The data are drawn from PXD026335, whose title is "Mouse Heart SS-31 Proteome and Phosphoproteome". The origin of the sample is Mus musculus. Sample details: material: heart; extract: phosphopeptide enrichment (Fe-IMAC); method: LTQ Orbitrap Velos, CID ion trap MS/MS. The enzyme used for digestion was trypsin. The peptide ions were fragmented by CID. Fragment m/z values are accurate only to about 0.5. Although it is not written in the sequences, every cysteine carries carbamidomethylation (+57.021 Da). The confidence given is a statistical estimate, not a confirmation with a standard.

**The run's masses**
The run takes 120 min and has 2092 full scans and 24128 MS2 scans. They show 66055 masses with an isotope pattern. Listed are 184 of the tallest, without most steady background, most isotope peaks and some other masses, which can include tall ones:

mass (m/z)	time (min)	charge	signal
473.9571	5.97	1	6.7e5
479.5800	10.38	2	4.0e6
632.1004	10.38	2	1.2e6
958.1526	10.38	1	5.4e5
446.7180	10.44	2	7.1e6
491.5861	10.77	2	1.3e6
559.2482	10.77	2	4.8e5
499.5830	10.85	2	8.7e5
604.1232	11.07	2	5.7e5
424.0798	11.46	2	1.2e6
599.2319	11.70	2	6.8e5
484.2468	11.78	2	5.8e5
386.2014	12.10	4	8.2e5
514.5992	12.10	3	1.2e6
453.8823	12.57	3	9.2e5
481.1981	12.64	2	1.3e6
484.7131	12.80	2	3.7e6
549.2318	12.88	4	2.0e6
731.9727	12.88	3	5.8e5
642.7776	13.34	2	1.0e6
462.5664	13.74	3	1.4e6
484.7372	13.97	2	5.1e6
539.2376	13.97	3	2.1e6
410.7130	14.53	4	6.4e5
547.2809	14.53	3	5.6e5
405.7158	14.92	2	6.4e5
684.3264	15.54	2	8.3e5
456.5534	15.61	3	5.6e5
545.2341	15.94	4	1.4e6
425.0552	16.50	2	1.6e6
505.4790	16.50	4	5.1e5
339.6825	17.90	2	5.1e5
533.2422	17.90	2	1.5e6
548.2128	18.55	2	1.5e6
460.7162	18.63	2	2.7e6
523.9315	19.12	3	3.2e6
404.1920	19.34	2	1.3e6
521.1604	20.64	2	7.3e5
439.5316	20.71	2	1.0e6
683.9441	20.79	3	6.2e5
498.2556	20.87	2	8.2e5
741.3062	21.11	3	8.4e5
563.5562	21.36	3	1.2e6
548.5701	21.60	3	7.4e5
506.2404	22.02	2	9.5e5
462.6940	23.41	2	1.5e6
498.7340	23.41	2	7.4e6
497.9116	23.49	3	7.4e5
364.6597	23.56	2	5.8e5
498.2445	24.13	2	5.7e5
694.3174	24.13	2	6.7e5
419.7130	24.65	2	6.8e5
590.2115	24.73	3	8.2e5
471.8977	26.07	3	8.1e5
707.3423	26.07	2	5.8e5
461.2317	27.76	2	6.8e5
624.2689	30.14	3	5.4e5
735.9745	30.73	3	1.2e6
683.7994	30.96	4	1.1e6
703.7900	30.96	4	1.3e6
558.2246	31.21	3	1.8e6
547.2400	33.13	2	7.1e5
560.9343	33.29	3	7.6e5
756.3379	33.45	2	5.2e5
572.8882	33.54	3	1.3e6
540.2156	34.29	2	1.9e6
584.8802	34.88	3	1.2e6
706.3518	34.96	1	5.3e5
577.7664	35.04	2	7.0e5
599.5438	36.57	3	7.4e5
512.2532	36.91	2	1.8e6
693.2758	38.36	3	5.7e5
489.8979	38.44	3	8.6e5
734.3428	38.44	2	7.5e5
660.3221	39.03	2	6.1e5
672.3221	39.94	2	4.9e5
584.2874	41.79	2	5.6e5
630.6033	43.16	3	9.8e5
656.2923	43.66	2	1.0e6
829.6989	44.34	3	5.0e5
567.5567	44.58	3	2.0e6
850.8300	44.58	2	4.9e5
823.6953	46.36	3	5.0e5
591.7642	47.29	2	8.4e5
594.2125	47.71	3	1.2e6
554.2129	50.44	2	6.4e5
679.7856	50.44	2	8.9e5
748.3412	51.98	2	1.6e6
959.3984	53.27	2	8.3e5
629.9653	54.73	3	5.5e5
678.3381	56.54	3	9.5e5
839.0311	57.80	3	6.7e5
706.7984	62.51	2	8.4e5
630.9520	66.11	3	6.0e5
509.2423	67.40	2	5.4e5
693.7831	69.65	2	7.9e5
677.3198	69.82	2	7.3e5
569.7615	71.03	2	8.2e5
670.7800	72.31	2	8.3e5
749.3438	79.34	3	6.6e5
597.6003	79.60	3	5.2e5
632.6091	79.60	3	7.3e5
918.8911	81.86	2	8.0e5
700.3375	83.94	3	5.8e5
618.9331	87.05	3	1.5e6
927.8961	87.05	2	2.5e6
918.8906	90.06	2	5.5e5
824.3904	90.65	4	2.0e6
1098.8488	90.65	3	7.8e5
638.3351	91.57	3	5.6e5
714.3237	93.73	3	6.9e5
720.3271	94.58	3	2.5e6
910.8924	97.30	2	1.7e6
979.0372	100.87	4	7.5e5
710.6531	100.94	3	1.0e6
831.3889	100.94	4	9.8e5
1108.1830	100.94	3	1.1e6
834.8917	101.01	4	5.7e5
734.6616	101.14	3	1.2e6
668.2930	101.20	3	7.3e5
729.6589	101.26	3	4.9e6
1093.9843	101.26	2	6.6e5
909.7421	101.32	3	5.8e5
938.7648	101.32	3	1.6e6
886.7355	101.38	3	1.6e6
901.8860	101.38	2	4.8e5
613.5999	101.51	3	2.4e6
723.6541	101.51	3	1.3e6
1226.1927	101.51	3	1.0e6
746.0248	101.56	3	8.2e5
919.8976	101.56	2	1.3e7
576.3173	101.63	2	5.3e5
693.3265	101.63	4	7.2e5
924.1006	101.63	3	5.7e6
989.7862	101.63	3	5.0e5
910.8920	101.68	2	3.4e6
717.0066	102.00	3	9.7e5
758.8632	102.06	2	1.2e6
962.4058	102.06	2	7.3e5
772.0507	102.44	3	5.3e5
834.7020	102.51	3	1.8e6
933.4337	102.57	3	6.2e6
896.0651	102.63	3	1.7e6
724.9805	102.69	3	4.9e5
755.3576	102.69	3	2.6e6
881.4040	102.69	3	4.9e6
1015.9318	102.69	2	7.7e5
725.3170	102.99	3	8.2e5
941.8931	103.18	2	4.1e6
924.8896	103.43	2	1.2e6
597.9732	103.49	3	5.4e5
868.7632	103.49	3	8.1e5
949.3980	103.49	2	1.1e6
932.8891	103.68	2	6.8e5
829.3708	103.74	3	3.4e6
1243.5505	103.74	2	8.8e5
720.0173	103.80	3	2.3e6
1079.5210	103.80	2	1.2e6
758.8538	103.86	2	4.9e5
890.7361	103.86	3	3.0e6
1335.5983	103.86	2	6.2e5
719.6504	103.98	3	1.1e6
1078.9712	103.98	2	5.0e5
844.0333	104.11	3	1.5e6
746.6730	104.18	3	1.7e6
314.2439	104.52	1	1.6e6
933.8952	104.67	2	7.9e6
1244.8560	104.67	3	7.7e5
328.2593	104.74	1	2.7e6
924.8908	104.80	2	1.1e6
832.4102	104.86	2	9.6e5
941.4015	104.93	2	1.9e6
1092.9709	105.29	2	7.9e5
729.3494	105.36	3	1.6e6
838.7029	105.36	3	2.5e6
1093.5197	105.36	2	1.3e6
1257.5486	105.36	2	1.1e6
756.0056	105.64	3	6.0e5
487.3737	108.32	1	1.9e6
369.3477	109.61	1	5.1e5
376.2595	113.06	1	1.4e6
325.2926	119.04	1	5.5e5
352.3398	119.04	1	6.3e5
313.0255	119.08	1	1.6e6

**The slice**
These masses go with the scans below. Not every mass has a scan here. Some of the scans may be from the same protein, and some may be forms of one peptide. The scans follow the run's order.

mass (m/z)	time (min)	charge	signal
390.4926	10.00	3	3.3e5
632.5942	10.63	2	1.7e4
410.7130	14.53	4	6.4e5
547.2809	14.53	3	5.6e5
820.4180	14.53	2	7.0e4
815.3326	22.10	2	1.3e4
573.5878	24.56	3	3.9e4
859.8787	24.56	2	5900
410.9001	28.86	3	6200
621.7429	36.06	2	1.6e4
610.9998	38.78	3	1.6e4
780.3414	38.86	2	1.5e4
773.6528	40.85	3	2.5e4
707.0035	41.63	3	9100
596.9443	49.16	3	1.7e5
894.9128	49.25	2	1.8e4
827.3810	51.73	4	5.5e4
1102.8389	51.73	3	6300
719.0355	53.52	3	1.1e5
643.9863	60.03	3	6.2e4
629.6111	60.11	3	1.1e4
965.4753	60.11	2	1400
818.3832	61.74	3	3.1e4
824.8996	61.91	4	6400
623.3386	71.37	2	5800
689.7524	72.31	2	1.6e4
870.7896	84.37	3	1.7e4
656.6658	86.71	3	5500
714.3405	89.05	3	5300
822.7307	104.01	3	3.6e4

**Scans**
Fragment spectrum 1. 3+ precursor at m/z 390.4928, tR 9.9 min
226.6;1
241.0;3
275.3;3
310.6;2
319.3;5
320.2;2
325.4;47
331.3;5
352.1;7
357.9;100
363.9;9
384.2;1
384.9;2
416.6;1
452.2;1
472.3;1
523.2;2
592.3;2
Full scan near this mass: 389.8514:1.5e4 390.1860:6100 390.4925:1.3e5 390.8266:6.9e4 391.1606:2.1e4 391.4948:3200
Peak assignments: [(592.3, "y5-H3PO4"), (275.3, "b4-H3PO4(2+)"), (357.9, "parent-H3PO4(3+)")]
Potential peptides:
1) RRS[Phospho]S[Phospho]ANYR [very high, 98%]
Source protein: Troponin I, cardiac muscle (Tnni3, P48787)

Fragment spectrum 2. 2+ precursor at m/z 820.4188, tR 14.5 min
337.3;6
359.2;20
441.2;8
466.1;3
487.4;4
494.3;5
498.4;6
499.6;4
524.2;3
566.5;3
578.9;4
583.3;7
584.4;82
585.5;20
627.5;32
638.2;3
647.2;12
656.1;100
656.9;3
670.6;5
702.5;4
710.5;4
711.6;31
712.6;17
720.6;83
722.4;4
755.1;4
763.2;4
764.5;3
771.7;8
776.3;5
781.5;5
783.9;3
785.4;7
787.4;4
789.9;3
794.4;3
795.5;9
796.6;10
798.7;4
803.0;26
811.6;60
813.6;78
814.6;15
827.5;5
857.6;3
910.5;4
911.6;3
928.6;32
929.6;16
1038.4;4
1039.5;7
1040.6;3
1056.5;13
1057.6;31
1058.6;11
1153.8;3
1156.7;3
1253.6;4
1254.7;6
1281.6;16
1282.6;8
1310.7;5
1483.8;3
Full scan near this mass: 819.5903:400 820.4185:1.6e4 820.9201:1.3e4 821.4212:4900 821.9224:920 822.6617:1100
Peak assignments: [(487.4, "y4"), (584.4, "y5 +P"), (813.6, "y7 +TK"), (928.6, "y8 +D"), (1057.6, "y9 +E"), (1156.7, "y10 +V"), (578.9, "y10(2+)"), (627.5, "y11(2+) +P"), (1310.7, "y12 +G"), (656.1, "y12(2+)"), (720.6, "y13(2+) +E"), (583.3, "b6"), (827.5, "b8 +ED"), (1056.5, "b10 +TK"), (1281.6, "b12 +PK"), (566.5, "y5-H2O"), (795.5, "y7-H2O"), (796.6, "y7-NH3"), (647.2, "y12-H2O(2+)"), (711.6, "y13-H2O(2+)"), (1038.4, "b10-H2O"), (359.2, "y3 or a4"), (811.6, "parent-H2O(2+)"), (585.5, "y5 13C"), (814.6, "y7 13C"), (929.6, "y8 13C"), (1058.6, "y9 13C"), (1282.6, "b12 13C")]
Potential peptides:
1) AEEGPVEDTKPKPSR [very high, 99%]
Source protein: Troponin T, cardiac muscle (Tnnt2, P50752)

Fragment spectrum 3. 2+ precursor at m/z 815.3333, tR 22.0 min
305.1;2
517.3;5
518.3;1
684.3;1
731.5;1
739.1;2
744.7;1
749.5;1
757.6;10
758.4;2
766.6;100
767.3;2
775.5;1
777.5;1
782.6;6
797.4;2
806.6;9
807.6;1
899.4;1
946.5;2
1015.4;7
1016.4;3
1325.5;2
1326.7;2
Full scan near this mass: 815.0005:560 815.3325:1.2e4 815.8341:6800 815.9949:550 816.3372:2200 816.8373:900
Peak assignments: [(517.3, "y5"), (684.3, "y6 +S[Phospho]"), (946.5, "b8"), (1015.4, "b9-H3PO4"), (766.6, "parent-H3PO4(2+)"), (806.6, "parent-H2O(2+)"), (518.3, "y5 13C"), (1016.4, "b9-H3PO4 13C")]
Potential peptides:
1) [Acetyl]-MNTGRESQS[Phospho]PDSAK [high, 90%]
Source protein: Sorbin and SH3 domain containing 2 (Sorbs2, B2RXQ9)

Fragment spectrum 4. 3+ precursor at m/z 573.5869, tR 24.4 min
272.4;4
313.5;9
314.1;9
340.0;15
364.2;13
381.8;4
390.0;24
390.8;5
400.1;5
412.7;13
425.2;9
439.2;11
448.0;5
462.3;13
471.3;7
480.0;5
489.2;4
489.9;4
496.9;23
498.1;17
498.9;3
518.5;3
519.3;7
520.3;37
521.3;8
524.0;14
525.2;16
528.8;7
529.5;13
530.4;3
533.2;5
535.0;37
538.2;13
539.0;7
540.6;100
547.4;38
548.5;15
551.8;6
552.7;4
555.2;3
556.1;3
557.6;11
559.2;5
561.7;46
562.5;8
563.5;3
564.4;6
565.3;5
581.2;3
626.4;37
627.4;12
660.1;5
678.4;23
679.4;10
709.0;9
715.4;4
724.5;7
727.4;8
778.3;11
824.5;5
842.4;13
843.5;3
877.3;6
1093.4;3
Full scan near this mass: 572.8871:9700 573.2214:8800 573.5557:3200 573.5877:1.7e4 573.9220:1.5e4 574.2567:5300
Peak assignments: [(400.1, "y3 +QPR"), (626.4, "y5 +PE"), (727.4, "y6 +T"), (364.2, "y6(2+)"), (842.4, "y7 +D"), (471.3, "y8(2+) +V"), (528.8, "y9(2+) +D"), (778.3, "b7"), (877.3, "b8 +V"), (439.2, "b8(2+)"), (496.9, "b9(2+) +D"), (1093.4, "b10 +T"), (547.4, "b10(2+)"), (412.7, "y7-H2O(2+)"), (462.3, "y8-H2O(2+)"), (448.0, "b9-H3PO4(2+)"), (390.0, "b7(2+) or b8-H3PO4(2+)"), (538.2, "a5 or b10-H2O(2+)"), (540.6, "parent-H3PO4(3+)"), (627.4, "y5 13C"), (843.5, "y7 13C")]
Potential peptides:
1) GGQRS[Phospho]PDVDTPEQPR [very high, 99%]
Source protein: Proline rich basic protein 1 (Prob1, A0A087WR45)

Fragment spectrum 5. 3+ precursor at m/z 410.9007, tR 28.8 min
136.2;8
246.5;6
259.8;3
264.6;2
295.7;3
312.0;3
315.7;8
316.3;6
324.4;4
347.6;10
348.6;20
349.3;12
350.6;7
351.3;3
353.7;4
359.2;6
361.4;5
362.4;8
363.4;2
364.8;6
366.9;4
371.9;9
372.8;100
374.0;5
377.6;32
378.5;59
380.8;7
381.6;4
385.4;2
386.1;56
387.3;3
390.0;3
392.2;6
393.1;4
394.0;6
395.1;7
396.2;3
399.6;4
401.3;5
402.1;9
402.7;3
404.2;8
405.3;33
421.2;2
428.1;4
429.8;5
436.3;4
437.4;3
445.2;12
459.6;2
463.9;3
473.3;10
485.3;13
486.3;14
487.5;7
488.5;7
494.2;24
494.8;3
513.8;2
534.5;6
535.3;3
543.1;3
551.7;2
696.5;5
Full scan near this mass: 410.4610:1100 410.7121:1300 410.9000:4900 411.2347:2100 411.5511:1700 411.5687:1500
Peak assignments: [(486.3, "y4"), (696.5, "y6 +PI"), (348.6, "y6(2+)"), (324.4, "b6-H3PO4(2+)"), (380.8, "b7-H3PO4(2+)"), (494.2, "b9-H3PO4(2+)"), (362.4, "b9(3+) or y9-H2O(3+)"), (378.5, "parent-H3PO4(3+)"), (405.3, "parent-H2O(3+)")]
Potential peptides:
1) KKPT[Phospho]PIIPEK [very high, 99%]
Source protein: Cordon-bleu protein-like 1 (Cobll1, Q3UMF0)

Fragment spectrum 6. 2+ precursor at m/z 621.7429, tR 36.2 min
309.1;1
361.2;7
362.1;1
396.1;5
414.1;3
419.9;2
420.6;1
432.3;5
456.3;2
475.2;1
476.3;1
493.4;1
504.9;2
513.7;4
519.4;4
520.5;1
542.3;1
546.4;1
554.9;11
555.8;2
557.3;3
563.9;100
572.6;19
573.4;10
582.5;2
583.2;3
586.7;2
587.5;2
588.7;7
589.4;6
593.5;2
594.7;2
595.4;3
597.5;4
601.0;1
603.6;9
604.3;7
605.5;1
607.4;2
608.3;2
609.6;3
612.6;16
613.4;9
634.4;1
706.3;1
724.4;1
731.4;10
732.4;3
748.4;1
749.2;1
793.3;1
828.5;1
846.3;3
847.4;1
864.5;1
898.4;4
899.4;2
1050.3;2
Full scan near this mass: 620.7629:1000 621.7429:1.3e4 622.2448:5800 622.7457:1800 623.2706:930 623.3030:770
Peak assignments: [(361.2, "y2 +WR"), (432.3, "y3 +A"), (519.4, "y4 +S"), (731.4, "y6 +PD"), (898.4, "y7 +S[Phospho]"), (557.3, "y9(2+) +SQ"), (414.1, "b4-H3PO4"), (572.6, "parent-H3PO4(2+)"), (612.6, "parent-H2O(2+)"), (362.1, "y2 13C"), (520.5, "y4 13C"), (732.4, "y6 13C"), (899.4, "y7 13C")]
Potential peptides:
1) ESQS[Phospho]PDSAWR [very high, 98%]
Source protein: a variant or close relative of Sorbin and SH3 domain containing 2 (Sorbs2, B2RXQ9)

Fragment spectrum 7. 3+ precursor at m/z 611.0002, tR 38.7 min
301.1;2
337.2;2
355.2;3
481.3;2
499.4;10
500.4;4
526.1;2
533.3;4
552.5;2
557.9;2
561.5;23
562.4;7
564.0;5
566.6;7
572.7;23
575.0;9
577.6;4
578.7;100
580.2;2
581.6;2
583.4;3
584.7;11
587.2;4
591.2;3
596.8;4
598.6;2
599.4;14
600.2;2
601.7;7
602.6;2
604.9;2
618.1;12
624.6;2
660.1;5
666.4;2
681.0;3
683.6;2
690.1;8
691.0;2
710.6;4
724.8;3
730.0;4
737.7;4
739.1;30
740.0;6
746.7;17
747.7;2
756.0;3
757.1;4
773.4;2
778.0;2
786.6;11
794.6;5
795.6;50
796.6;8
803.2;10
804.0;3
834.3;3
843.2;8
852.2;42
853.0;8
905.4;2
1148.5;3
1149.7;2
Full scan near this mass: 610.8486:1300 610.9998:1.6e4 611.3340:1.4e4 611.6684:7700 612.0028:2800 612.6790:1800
Peak assignments: [(301.1, "y3 +GPK"), (499.4, "y5 +PT"), (1148.5, "y10"), (624.6, "y11(2+) +V"), (660.1, "y12(2+) +A"), (710.6, "y13(2+) +T"), (739.1, "y14(2+) +G"), (795.6, "y15(2+) +I"), (852.2, "y16(2+) +L"), (355.2, "b3 +KLI"), (683.6, "b7"), (583.4, "b11(2+)"), (690.1, "y14-H3PO4(2+)"), (746.7, "y15-H3PO4(2+)"), (786.6, "y15-H2O(2+)"), (803.2, "y16-H3PO4(2+)"), (618.1, "b12-H3PO4(2+)"), (843.2, "b16(2+) or y16-H2O(2+)"), (578.7, "parent-H3PO4(3+)"), (500.4, "y5 13C")]
Potential peptides:
1) KLIGTAVPQRTS[Phospho]PTGPK [high, 95%]
Source protein: Microtubule-associated protein RP/EB family member 3 (Mapre3, Q6PER3)

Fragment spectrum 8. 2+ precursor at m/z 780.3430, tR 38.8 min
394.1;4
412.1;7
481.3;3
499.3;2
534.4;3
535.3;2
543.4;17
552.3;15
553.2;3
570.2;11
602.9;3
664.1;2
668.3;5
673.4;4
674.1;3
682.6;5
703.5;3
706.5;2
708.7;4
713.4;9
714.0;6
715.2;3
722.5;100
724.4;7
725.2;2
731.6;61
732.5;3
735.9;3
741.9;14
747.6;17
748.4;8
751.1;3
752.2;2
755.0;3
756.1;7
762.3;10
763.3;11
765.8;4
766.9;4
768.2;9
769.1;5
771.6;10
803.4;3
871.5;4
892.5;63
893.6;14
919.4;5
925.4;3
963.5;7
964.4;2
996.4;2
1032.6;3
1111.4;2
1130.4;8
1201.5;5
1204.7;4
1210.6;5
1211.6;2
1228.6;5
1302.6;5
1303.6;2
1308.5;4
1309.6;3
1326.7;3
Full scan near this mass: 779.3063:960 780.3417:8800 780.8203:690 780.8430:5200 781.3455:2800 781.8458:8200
Peak assignments: [(543.4, "y5"), (724.4, "y6 +T[Phospho]"), (892.5, "y8 +PA"), (963.5, "y9 +A"), (1130.4, "y10 +S[Phospho]"), (1302.6, "y12 +TA"), (668.3, "b6"), (1326.7, "b12"), (706.5, "y6-H2O"), (1032.6, "y10-H3PO4"), (552.3, "y11-H3PO4(2+)"), (1204.7, "y12-H3PO4"), (412.1, "b4-H2O"), (499.3, "b5-H3PO4"), (570.2, "b6-H3PO4"), (919.4, "b9-H3PO4"), (1210.6, "b11-NH3"), (1228.6, "b12-H3PO4"), (1308.5, "b12-H2O"), (731.6, "parent-H3PO4(2+)"), (771.6, "parent-H2O(2+)"), (893.6, "y8 13C"), (964.4, "y9 13C"), (1211.6, "b11-NH3 13C"), (1303.6, "y12 13C")]
Potential peptides:
1) EQTAS[Phospho]APAT[Phospho]PLVSK [very high, 98%]
Source protein: Cordon-bleu protein-like 1 (Cobll1, Q3UMF0)

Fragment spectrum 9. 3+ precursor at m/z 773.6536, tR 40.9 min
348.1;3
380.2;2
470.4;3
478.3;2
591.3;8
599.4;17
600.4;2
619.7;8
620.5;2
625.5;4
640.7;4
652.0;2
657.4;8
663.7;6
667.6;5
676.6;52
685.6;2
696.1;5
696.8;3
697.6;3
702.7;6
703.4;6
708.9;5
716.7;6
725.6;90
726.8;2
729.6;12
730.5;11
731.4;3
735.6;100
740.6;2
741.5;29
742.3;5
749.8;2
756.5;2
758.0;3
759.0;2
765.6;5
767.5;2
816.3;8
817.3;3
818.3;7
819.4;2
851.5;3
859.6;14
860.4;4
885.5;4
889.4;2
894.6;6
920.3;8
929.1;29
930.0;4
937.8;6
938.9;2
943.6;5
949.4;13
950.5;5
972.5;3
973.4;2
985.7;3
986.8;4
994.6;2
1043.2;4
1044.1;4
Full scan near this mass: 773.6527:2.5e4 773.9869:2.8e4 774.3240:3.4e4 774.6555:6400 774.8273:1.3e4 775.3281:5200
Peak assignments: [(859.6, "y15(2+)"), (348.1, "b3 +SFI"), (591.3, "b6-H3PO4"), (741.5, "b14-H3PO4(2+)")]
Potential peptides:
1) SFIS[Phospho]SSPSS[Phospho]PSRAQDHESPR [very low, 20%]
2) SFISS[Phospho]SPSS[Phospho]PSRAQDHESPR [very low, 15%]
3) SFIS[Phospho]SSPSSPSRAQDHES[Phospho]PR [very low, 10%]
4) SFISS[Phospho]SPSSPSRAQDHES[Phospho]PR [very low, 5%]
Source protein: Sorbin and SH3 domain containing 2 (Sorbs2, B2RXQ9), if the peptide is right

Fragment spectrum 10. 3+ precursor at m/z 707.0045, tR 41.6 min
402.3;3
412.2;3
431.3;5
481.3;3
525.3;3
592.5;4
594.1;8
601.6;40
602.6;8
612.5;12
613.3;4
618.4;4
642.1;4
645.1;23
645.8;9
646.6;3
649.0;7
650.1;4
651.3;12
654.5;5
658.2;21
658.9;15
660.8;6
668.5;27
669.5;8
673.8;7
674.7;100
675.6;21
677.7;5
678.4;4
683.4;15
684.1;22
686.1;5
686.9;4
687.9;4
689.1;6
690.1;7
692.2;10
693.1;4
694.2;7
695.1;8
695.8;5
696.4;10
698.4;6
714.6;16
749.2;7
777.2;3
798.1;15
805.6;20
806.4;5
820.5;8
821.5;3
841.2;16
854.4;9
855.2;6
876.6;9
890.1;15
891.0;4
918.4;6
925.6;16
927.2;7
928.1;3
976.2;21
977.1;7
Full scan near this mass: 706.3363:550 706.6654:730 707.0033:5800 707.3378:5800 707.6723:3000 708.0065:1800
Peak assignments: [(618.4, "y5"), (601.6, "y10(2+)"), (714.6, "y12(2+) +PE"), (798.1, "y13(2+) +S[Phospho]"), (854.4, "y14(2+) +L"), (890.1, "y15(2+) +A"), (925.6, "y16(2+) +A"), (976.2, "y17(2+) +T"), (651.3, "y17(3+)"), (683.4, "y18(3+) +P"), (412.2, "b5"), (525.3, "b6 +L"), (692.2, "b7 +S[Phospho]"), (918.4, "b9 +PE"), (805.6, "y14-H3PO4(2+)"), (841.2, "y15-H3PO4(2+)"), (876.6, "y16-H3PO4(2+)"), (674.7, "parent-H3PO4(3+)"), (693.1, "b7 13C")]
Potential peptides:
1) APTAALS[Phospho]PEPQDSREDVKK [very high, 99%]
Source protein: Scaffold attachment factor B2 (Safb2, Q3UGR1)

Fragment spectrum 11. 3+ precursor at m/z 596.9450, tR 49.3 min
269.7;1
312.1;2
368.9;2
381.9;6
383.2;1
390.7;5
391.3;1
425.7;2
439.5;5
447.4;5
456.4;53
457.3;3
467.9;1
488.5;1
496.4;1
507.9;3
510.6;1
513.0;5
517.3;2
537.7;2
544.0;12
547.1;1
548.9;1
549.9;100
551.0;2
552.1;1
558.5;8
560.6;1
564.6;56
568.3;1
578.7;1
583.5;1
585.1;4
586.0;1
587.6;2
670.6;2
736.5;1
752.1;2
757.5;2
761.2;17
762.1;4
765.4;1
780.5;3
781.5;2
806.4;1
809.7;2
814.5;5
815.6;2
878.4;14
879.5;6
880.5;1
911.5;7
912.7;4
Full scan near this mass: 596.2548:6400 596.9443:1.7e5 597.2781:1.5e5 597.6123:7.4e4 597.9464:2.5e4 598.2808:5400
Peak assignments: [(670.6, "y6"), (814.5, "y8 +GS"), (911.5, "y9 +P"), (456.4, "y9(2+)"), (513.0, "y10(2+) +L"), (761.2, "y15(2+)"), (878.4, "b8"), (447.4, "y9-H2O(2+)"), (780.5, "b8-H3PO4"), (390.7, "b8-H3PO4(2+)"), (439.5, "b9-H3PO4(2+)"), (564.6, "parent-H3PO4(3+)"), (781.5, "b8-H3PO4 13C"), (815.6, "y8 13C"), (879.5, "b8 13C"), (912.7, "y9 13C")]
Potential peptides:
1) TS[Phospho]PGRADLPGSSSTFTK [high, 85%]
2) T[Phospho]SPGRADLPGSSSTFTK [very low, 10%]
Source protein: Sorbin and SH3 domain containing 2 (Sorbs2, B2RXQ9)

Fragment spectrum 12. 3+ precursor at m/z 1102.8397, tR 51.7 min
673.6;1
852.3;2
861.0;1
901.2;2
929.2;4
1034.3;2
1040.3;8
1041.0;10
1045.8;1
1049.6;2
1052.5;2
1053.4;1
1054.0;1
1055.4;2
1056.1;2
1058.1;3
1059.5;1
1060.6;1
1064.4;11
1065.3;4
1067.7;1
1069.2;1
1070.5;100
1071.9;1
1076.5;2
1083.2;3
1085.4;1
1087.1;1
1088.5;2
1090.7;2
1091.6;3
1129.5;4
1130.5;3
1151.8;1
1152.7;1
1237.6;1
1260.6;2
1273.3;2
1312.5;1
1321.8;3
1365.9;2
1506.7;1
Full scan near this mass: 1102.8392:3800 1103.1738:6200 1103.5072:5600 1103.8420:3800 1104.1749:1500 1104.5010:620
Peak assignments: [(1129.5, "y10"), (901.2, "y16(2+)"), (1058.1, "y19(2+) +GTR"), (1321.8, "y24(2+)"), (1091.6, "b10"), (929.2, "b17(2+)"), (1040.3, "y28(3+) or b20-H3PO4(2+)"), (1070.5, "parent-H3PO4(3+)"), (1130.5, "y10 13C")]
Potential peptides:
1) TSTQCSPLESTGTRPPRPGS[Phospho]PQACPNSSLR [high, 85%]
Source protein: Proline rich basic protein 1 (Prob1, A0A087WR45)

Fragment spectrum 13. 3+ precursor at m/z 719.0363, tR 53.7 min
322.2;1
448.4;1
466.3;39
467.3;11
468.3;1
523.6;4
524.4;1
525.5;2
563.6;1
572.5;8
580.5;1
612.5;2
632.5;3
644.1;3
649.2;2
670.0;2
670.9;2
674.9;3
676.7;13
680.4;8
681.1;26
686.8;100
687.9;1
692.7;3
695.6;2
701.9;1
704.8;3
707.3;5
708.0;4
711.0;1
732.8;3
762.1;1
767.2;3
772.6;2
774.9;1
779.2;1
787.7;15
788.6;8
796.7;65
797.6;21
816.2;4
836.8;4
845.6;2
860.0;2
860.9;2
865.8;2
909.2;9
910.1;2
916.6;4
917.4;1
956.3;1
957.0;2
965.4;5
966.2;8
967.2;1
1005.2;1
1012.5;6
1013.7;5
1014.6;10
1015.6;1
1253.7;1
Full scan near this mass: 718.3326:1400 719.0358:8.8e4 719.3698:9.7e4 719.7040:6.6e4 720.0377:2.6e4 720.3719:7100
Peak assignments: [(466.3, "y4"), (572.5, "y10(2+)"), (680.4, "y12(2+) +TD"), (772.6, "y14(2+) +PS"), (816.2, "y15(2+) +S"), (909.2, "y17(2+) +SV"), (676.7, "y19(3+) +PL"), (612.5, "b6"), (1012.5, "b10"), (670.0, "b13(2+) +GLR"), (632.5, "y6-H3PO4"), (523.6, "y10-H3PO4(2+)"), (674.9, "y13-H3PO4(2+)"), (767.2, "y15-H3PO4(2+)"), (916.6, "y18-H3PO4(2+)"), (796.7, "b16-H3PO4(2+) or b8"), (686.8, "parent-H3PO4(3+)"), (467.3, "y4 13C")]
Potential peptides:
1) KPLSVSPSTDGLRSPS[Phospho]PPPR [moderate, 75%]
2) KPLSVSPSTDGLRS[Phospho]PSPPPR [very low, 25%]
Source protein: Sorbin and SH3 domain containing 2 (Sorbs2, B2RXQ9)

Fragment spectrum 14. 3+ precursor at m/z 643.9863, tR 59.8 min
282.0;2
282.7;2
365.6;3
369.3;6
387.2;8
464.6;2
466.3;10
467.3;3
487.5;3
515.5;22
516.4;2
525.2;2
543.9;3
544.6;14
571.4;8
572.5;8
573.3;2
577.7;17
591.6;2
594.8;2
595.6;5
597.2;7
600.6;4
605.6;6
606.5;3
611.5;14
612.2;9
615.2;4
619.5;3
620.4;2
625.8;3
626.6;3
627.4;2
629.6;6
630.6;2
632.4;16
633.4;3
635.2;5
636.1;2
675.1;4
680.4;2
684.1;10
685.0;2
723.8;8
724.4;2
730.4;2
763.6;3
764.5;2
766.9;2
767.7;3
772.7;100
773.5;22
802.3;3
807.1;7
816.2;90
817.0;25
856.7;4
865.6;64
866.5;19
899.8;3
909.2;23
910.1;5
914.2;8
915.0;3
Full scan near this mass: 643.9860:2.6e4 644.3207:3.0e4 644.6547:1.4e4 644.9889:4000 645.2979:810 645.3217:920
Peak assignments: [(466.3, "y4"), (730.4, "y6 +PS[Phospho]"), (543.9, "y9(2+) +LRS"), (680.4, "y12(2+) +TDG"), (772.7, "y14(2+) +PS"), (515.5, "y14(3+)"), (816.2, "y15(2+) +S"), (865.6, "y16(2+) +V"), (577.7, "y16(3+)"), (909.2, "y17(2+) +S"), (387.2, "b4"), (571.4, "b6 +PS"), (632.4, "y6-H3PO4"), (684.1, "b14-H3PO4(2+)"), (544.6, "y15(3+) or y16-H3PO4(3+)"), (611.5, "parent-H3PO4(3+)"), (467.3, "y4 13C")]
Potential peptides:
1) LSVSPSTDGLRSPS[Phospho]PPPR [high, 95%]
Source protein: Sorbin and SH3 domain containing 2 (Sorbs2, B2RXQ9)

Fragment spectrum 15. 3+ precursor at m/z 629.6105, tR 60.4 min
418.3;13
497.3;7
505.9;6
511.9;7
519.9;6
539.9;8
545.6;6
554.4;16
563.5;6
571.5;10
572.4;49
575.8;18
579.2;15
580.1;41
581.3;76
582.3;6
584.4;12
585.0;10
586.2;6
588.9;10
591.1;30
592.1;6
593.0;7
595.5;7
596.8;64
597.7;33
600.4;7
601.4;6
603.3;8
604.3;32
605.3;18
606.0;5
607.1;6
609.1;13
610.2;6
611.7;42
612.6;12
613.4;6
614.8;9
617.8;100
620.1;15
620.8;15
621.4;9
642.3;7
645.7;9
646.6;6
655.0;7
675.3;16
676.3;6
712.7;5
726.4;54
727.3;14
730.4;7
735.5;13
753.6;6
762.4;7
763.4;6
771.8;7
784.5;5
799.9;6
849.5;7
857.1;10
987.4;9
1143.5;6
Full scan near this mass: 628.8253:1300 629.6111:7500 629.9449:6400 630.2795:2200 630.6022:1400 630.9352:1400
Peak assignments: [(418.3, "y3 +ENR"), (604.3, "y4 +W"), (675.3, "y5 +A"), (762.4, "y6 +S"), (849.5, "y7 +S"), (581.3, "y11(2+)"), (655.0, "y12(2+) +F"), (579.2, "b5"), (726.4, "b6 +F"), (519.9, "b10(2+)"), (563.5, "b11(2+) +S"), (642.3, "b13(2+) +SA"), (735.5, "b14(2+) +W"), (799.9, "b15(2+) +E"), (1143.5, "y11-H2O"), (572.4, "y11-H2O(2+)"), (554.4, "b11-H2O(2+)"), (857.1, "b16(2+) or y16-H2O(2+)"), (596.8, "parent-H3PO4(3+)"), (676.3, "y5 13C"), (727.3, "b6 13C")]
Potential peptides:
1) RSS[Phospho]PAFPGGTSSAWENR [moderate, 75%]
2) RS[Phospho]SPAFPGGTSSAWENR [very low, 20%]
Source protein: Proline rich basic protein 1 (Prob1, A0A087WR45)

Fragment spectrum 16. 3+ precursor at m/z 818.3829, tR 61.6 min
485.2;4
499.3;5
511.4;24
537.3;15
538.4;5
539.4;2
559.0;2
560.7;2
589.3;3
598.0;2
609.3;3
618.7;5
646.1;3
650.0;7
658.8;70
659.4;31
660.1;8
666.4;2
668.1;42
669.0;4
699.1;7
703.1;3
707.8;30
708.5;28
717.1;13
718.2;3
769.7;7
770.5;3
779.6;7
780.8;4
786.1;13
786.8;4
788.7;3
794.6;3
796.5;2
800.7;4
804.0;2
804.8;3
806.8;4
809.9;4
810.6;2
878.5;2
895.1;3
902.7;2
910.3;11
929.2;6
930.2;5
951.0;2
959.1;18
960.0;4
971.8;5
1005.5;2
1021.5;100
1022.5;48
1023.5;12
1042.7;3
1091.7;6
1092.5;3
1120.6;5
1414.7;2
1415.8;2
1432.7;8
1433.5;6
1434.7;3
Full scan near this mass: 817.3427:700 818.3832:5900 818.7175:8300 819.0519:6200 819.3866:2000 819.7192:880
Peak assignments: [(537.3, "y5"), (666.4, "y6 +E"), (1021.5, "y9 +PEE"), (511.4, "y9(2+)"), (1120.6, "y10 +V"), (929.2, "y18(2+)"), (878.5, "b8"), (1432.7, "b14"), (717.1, "b14(2+)"), (959.1, "b18(2+)"), (499.3, "b5-H3PO4"), (1414.7, "b14-H2O"), (707.8, "b14-H2O(2+)"), (910.3, "b18-H3PO4(2+)"), (1042.7, "b21-H3PO4(2+)"), (786.1, "parent-H3PO4(3+)"), (538.4, "y5 13C"), (1022.5, "y9 13C"), (1415.8, "b14-H2O 13C"), (1433.5, "b14 13C")]
Potential peptides:
1) RSDS[Phospho]APPSPVSATVPEEEPPAPR [very low, 25%]
2) RSDSAPPS[Phospho]PVSATVPEEEPPAPR [very low, 25%]
3) RS[Phospho]DSAPPSPVSATVPEEEPPAPR [very low, 20%]
4) RSDSAPPSPVS[Phospho]ATVPEEEPPAPR [very low, 20%]
Source protein: Junctophilin-2 (Jph2, Q9ET78)

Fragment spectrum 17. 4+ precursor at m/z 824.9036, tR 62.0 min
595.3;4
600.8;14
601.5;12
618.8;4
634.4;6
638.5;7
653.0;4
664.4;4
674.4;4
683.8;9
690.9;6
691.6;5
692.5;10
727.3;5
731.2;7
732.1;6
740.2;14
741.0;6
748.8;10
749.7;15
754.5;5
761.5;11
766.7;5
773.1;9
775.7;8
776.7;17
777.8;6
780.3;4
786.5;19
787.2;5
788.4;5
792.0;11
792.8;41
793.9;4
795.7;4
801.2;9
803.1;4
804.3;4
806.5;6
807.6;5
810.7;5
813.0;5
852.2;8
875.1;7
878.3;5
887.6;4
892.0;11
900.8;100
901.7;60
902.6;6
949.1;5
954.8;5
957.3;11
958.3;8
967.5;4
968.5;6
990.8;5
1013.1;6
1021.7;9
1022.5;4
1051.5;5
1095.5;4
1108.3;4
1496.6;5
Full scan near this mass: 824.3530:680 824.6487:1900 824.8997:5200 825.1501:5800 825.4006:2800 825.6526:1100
Peak assignments: [(773.1, "y15(2+)"), (900.8, "y18(2+) +PAS"), (600.8, "y18(3+)"), (957.3, "y19(2+) +I"), (1021.7, "y20(2+) +E"), (692.5, "b13(2+)"), (1496.6, "b14 +I"), (754.5, "b8-H3PO4"), (878.3, "b18-H3PO4(2+)"), (748.8, "b14(2+) or b15-H3PO4(2+)"), (892.0, "y18-NH3(2+) or y18-H2O(2+)")]
Potential peptides:
1) TPSS[Phospho]PSKSPASFEIPASTTEADGDGLNKPAKK isolated at M+1 [very low, 20%]
2) T[Phospho]PSSPSKSPASFEIPASTTEADGDGLNKPAKK isolated at M+1 [very low, 20%]
3) TPSSPSKS[Phospho]PASFEIPASTTEADGDGLNKPAKK isolated at M+1 [very low, 10%]
4) TPS[Phospho]SPSKSPASFEIPASTTEADGDGLNKPAKK isolated at M+1 [very low, 5%]
Source protein: Transforming acidic coiled-coil-containing protein 2 (Tacc2, Q9JJG0), if the peptide is right

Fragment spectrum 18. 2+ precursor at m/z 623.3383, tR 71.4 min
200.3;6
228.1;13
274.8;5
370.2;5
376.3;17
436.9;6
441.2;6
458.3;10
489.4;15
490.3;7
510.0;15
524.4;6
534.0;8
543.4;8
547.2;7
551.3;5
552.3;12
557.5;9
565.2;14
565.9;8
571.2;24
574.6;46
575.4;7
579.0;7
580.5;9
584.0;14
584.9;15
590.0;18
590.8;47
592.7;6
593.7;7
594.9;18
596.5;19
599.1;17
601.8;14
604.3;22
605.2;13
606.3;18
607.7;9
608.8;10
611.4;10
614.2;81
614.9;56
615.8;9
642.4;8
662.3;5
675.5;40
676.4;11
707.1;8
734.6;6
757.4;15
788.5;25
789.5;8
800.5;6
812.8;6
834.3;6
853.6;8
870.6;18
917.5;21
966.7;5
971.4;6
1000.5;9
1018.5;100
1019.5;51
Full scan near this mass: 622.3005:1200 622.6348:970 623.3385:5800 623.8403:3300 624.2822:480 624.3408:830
Peak assignments: [(376.3, "y3 +TQK"), (489.4, "y4 +L"), (604.3, "y5 +D"), (675.5, "y6 +A"), (788.5, "y7 +I"), (917.5, "y8 +E"), (1018.5, "y9 +T"), (510.0, "y9(2+)"), (228.1, "b2 +NI"), (458.3, "b4 +TE"), (571.2, "b5 +I"), (642.4, "b6 +A"), (757.4, "b7 +D"), (870.6, "b8 +L"), (971.4, "b9 +T"), (1000.5, "y9-H2O"), (441.2, "b4-NH3"), (853.6, "b8-NH3"), (200.3, "a2"), (614.2, "parent-H2O(2+)"), (676.4, "y6 13C"), (789.5, "y7 13C"), (1019.5, "y9 13C")]
Potential peptides:
1) NITEIADLTQK [very high, 99%]
Source protein: Troponin I, cardiac muscle (Tnni3, P48787)

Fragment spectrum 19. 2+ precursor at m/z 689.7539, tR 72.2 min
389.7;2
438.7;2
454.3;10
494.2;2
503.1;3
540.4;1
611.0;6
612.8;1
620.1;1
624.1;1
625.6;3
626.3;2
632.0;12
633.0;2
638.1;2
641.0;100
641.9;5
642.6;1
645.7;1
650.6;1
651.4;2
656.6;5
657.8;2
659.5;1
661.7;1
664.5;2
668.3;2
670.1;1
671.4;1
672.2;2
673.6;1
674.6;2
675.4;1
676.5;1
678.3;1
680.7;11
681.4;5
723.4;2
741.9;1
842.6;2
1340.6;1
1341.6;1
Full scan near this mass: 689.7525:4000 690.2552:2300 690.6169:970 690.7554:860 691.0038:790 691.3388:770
Peak assignments: nothing assigned
Potential peptides: no confident match

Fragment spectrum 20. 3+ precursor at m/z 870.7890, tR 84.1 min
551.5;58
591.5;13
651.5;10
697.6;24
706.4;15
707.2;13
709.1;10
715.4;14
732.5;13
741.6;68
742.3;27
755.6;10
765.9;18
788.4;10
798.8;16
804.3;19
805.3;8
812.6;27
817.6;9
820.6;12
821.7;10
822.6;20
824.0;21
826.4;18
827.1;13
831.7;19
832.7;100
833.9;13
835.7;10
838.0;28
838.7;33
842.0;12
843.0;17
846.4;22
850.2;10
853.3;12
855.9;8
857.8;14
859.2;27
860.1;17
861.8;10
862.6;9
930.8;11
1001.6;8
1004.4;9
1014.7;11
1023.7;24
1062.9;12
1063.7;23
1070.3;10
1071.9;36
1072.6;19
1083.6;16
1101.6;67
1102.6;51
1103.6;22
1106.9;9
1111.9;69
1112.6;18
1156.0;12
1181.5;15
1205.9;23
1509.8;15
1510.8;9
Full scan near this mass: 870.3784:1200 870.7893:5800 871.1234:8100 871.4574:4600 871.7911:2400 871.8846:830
Peak assignments: [(732.5, "y7"), (1004.4, "y10 +GSQ"), (1101.6, "y11 +P"), (551.5, "y11(2+)"), (741.6, "y15(2+)"), (1071.9, "y22(2+)"), (1205.9, "y24(2+) +TS[Phospho]"), (859.2, "b8"), (1001.6, "b10 +AA"), (1509.8, "b15"), (755.6, "b15(2+)"), (832.7, "b17(2+) +PG"), (1083.6, "y11-H2O"), (742.3, "b7-H2O"), (1112.6, "b11-NH3"), (706.4, "b15-H3PO4(2+)"), (827.1, "b18-H3PO4(2+)"), (1070.3, "b23-H3PO4(2+)"), (804.3, "b16(2+) or y24(3+)"), (860.1, "b8 13C"), (1102.6, "y11 13C"), (1510.8, "b15 13C")]
Potential peptides:
1) AETS[Phospho]PPPVAAKPVALPGSQGTSLNLK [high, 90%]
2) AET[Phospho]SPPPVAAKPVALPGSQGTSLNLK [very low, 5%]
Source protein: Cordon-bleu protein-like 1 (Cobll1, Q3UMF0)

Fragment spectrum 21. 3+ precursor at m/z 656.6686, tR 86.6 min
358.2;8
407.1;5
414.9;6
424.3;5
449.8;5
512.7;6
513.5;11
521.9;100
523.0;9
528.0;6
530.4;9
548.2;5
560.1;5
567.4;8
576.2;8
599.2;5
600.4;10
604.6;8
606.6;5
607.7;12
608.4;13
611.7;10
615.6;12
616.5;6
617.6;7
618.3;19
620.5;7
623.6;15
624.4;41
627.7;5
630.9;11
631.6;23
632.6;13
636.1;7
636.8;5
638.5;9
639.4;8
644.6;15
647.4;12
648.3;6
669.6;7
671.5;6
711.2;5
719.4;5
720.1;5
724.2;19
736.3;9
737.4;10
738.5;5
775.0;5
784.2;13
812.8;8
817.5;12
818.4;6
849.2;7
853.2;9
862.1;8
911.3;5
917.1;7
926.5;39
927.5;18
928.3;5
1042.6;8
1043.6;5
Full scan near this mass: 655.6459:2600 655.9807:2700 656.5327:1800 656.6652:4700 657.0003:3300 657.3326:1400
Peak assignments: [(530.4, "y5"), (631.6, "y6 +T"), (817.5, "y7 +W"), (1042.6, "y9 +PQ"), (521.9, "y9(2+)"), (724.2, "y13(2+)"), (926.5, "b8"), (784.2, "b13(2+)"), (862.1, "b15(2+) +GV"), (424.3, "b4-H3PO4"), (358.2, "b7-H3PO4(2+)"), (414.9, "b8-H3PO4(2+)"), (620.5, "b11-H3PO4(2+)"), (853.2, "b15-H2O(2+)"), (624.4, "parent-H3PO4(3+)"), (818.4, "y7 13C"), (927.5, "b8 13C"), (1043.6, "y9 13C")]
Potential peptides:
1) RTPS[Phospho]PPPLPQWTQGVAR [moderate, 70%]
2) RT[Phospho]PSPPPLPQWTQGVAR [very low, 30%]
Source protein: Proline rich basic protein 1 (Prob1, A0A087WR45)

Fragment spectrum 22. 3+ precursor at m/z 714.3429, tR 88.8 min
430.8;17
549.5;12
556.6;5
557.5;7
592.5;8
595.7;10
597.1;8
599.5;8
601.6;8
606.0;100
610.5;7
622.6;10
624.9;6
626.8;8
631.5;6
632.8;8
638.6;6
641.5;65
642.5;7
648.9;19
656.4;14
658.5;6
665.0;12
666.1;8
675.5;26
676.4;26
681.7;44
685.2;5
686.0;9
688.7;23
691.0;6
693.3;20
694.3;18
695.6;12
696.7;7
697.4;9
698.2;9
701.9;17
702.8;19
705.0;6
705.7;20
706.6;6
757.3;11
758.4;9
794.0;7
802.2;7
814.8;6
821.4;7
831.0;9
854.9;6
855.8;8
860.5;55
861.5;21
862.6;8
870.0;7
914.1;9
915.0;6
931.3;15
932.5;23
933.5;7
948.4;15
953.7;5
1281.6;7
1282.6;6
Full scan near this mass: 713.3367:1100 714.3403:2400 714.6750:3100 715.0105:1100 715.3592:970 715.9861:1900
Peak assignments: [(606.0, "y10(2+)"), (1281.6, "y11 +A"), (641.5, "y11(2+)"), (693.3, "b7"), (860.5, "b8 +S[Phospho]"), (430.8, "b8(2+)"), (931.3, "b9 +A"), (656.4, "b18(3+)"), (757.3, "y7-H3PO4"), (592.5, "y11-H3PO4(2+)"), (681.7, "parent-H3PO4(3+)"), (861.5, "b8 13C"), (1282.6, "y11 13C")]
Potential peptides:
1) ALKAATHS[Phospho]AQVQLVS[Phospho]EATR [very low, 20%]
2) ALKAAT[Phospho]HSAQVQLVS[Phospho]EATR [very low, 10%]
Source protein: UPF0488 protein C8orf33 homolog (Q3U6N9), if the peptide is right

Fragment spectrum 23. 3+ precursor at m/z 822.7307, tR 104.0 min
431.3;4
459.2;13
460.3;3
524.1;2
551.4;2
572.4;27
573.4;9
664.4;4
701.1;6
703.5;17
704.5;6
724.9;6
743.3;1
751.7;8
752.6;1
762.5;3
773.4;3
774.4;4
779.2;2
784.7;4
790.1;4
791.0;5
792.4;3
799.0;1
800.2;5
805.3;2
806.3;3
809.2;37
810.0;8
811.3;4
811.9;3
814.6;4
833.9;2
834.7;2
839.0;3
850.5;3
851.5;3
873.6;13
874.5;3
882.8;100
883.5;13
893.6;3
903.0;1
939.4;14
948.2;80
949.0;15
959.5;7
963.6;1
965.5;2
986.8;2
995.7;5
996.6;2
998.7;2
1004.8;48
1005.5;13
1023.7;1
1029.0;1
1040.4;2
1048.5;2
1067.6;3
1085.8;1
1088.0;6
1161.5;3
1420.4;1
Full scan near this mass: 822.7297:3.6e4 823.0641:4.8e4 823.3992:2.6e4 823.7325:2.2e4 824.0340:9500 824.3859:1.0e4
Peak assignments: [(959.5, "y8"), (701.1, "y12(2+)"), (751.7, "y13(2+) +T"), (809.2, "y14(2+) +D"), (882.8, "y15(2+) +F"), (948.2, "y16(2+) +M"), (1004.8, "y17(2+) +L"), (459.2, "b4"), (572.4, "b5 +L"), (703.5, "b6 +M"), (850.5, "b7 +F"), (873.6, "y15-H2O(2+)"), (460.3, "b4 13C"), (573.4, "b5 13C"), (704.5, "b6 13C")]
Potential peptides:
1) [Gln->pyro-Glu]-QALYLMFDTPQESPVKS[Phospho]PPVR [high, 85%]
2) [Gln->pyro-Glu]-QALYLMFDTPQES[Phospho]PVKSPPVR [very low, 10%]
Source protein: Transforming acidic coiled-coil-containing protein 2 (Tacc2, Q9JJG0)

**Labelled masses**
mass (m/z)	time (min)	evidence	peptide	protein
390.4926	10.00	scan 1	RRS[Phospho]S[Phospho]ANYR	Tnni3
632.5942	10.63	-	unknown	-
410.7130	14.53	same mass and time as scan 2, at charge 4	AEEGPVEDTKPKPSR	Tnnt2
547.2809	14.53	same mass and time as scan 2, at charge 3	AEEGPVEDTKPKPSR	Tnnt2
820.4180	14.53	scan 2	AEEGPVEDTKPKPSR	Tnnt2
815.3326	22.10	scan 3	[Acetyl]-MNTGRESQS[Phospho]PDSAK	Sorbs2
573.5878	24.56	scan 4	GGQRS[Phospho]PDVDTPEQPR	Prob1
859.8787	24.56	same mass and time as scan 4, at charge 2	GGQRS[Phospho]PDVDTPEQPR	Prob1
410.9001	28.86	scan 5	KKPT[Phospho]PIIPEK	Cobll1
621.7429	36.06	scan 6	ESQS[Phospho]PDSAWR	a variant or close relative of Sorbs2
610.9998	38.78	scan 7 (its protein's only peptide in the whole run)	KLIGTAVPQRTS[Phospho]PTGPK	Mapre3 (rests on one peptide)
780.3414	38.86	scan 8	EQTAS[Phospho]APAT[Phospho]PLVSK	Cobll1
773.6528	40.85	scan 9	SFIS[Phospho]SSPSS[Phospho]PSRAQDHESPR (only a guess)	Sorbs2, if the peptide is right
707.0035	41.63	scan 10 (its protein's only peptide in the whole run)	APTAALS[Phospho]PEPQDSREDVKK	Safb2 (rests on one peptide)
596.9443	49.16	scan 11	TS[Phospho]PGRADLPGSSSTFTK (site uncertain)	Sorbs2
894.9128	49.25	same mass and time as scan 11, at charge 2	TS[Phospho]PGRADLPGSSSTFTK (site uncertain)	Sorbs2
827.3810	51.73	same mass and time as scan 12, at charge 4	TSTQCSPLESTGTRPPRPGS[Phospho]PQACPNSSLR	Prob1
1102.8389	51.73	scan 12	TSTQCSPLESTGTRPPRPGS[Phospho]PQACPNSSLR	Prob1
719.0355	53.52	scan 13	KPLSVSPSTDGLRSPS[Phospho]PPPR (site uncertain)	Sorbs2
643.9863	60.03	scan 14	LSVSPSTDGLRSPS[Phospho]PPPR	Sorbs2
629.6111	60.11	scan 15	RSS[Phospho]PAFPGGTSSAWENR (site uncertain)	Prob1
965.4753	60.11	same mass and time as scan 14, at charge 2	LSVSPSTDGLRSPS[Phospho]PPPR	Sorbs2
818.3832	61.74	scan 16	RSDS[Phospho]APPSPVSATVPEEEPPAPR (site uncertain)	Jph2
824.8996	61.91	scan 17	TPSS[Phospho]PSKSPASFEIPASTTEADGDGLNKPAKK isolated at M+1 (only a guess)	Tacc2, if the peptide is right
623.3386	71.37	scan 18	NITEIADLTQK	Tnni3
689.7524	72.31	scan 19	unknown	-
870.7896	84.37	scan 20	AETS[Phospho]PPPVAAKPVALPGSQGTSLNLK (site uncertain)	Cobll1
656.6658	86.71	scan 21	RTPS[Phospho]PPPLPQWTQGVAR (site uncertain)	Prob1
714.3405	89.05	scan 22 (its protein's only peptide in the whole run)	ALKAATHS[Phospho]AQVQLVS[Phospho]EATR (only a guess)	UPF0488 protein C8orf33 homolog (Q3U6N9), if the peptide is right (rests on one peptide)
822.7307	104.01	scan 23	[Gln->pyro-Glu]-QALYLMFDTPQESPVKS[Phospho]PPVR (site uncertain)	Tacc2

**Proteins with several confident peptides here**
- Scans 1 and 18: 2 peptides of Troponin I, cardiac muscle (Tnni3, P48787). These scans cover residues 21-28 and 122-132 of its 211 residues.
- Scans 3, 6, 11, 13 and 14: 5 peptides of Sorbin and SH3 domain containing 2 (Sorbs2, B2RXQ9) or of its close relatives. Scan 9 may belong here too.
- Scans 4, 12, 15 and 21: 4 peptides of Proline rich basic protein 1 (Prob1, A0A087WR45). These scans cover residues 421-437, 448-464, 572-586 and 779-808 of its 1010 residues.
- Scans 5, 8 and 20: 3 peptides of Cordon-bleu protein-like 1 (Cobll1, Q3UMF0). These scans cover residues 180-189, 296-309 and 1089-1114 of its 1273 residues.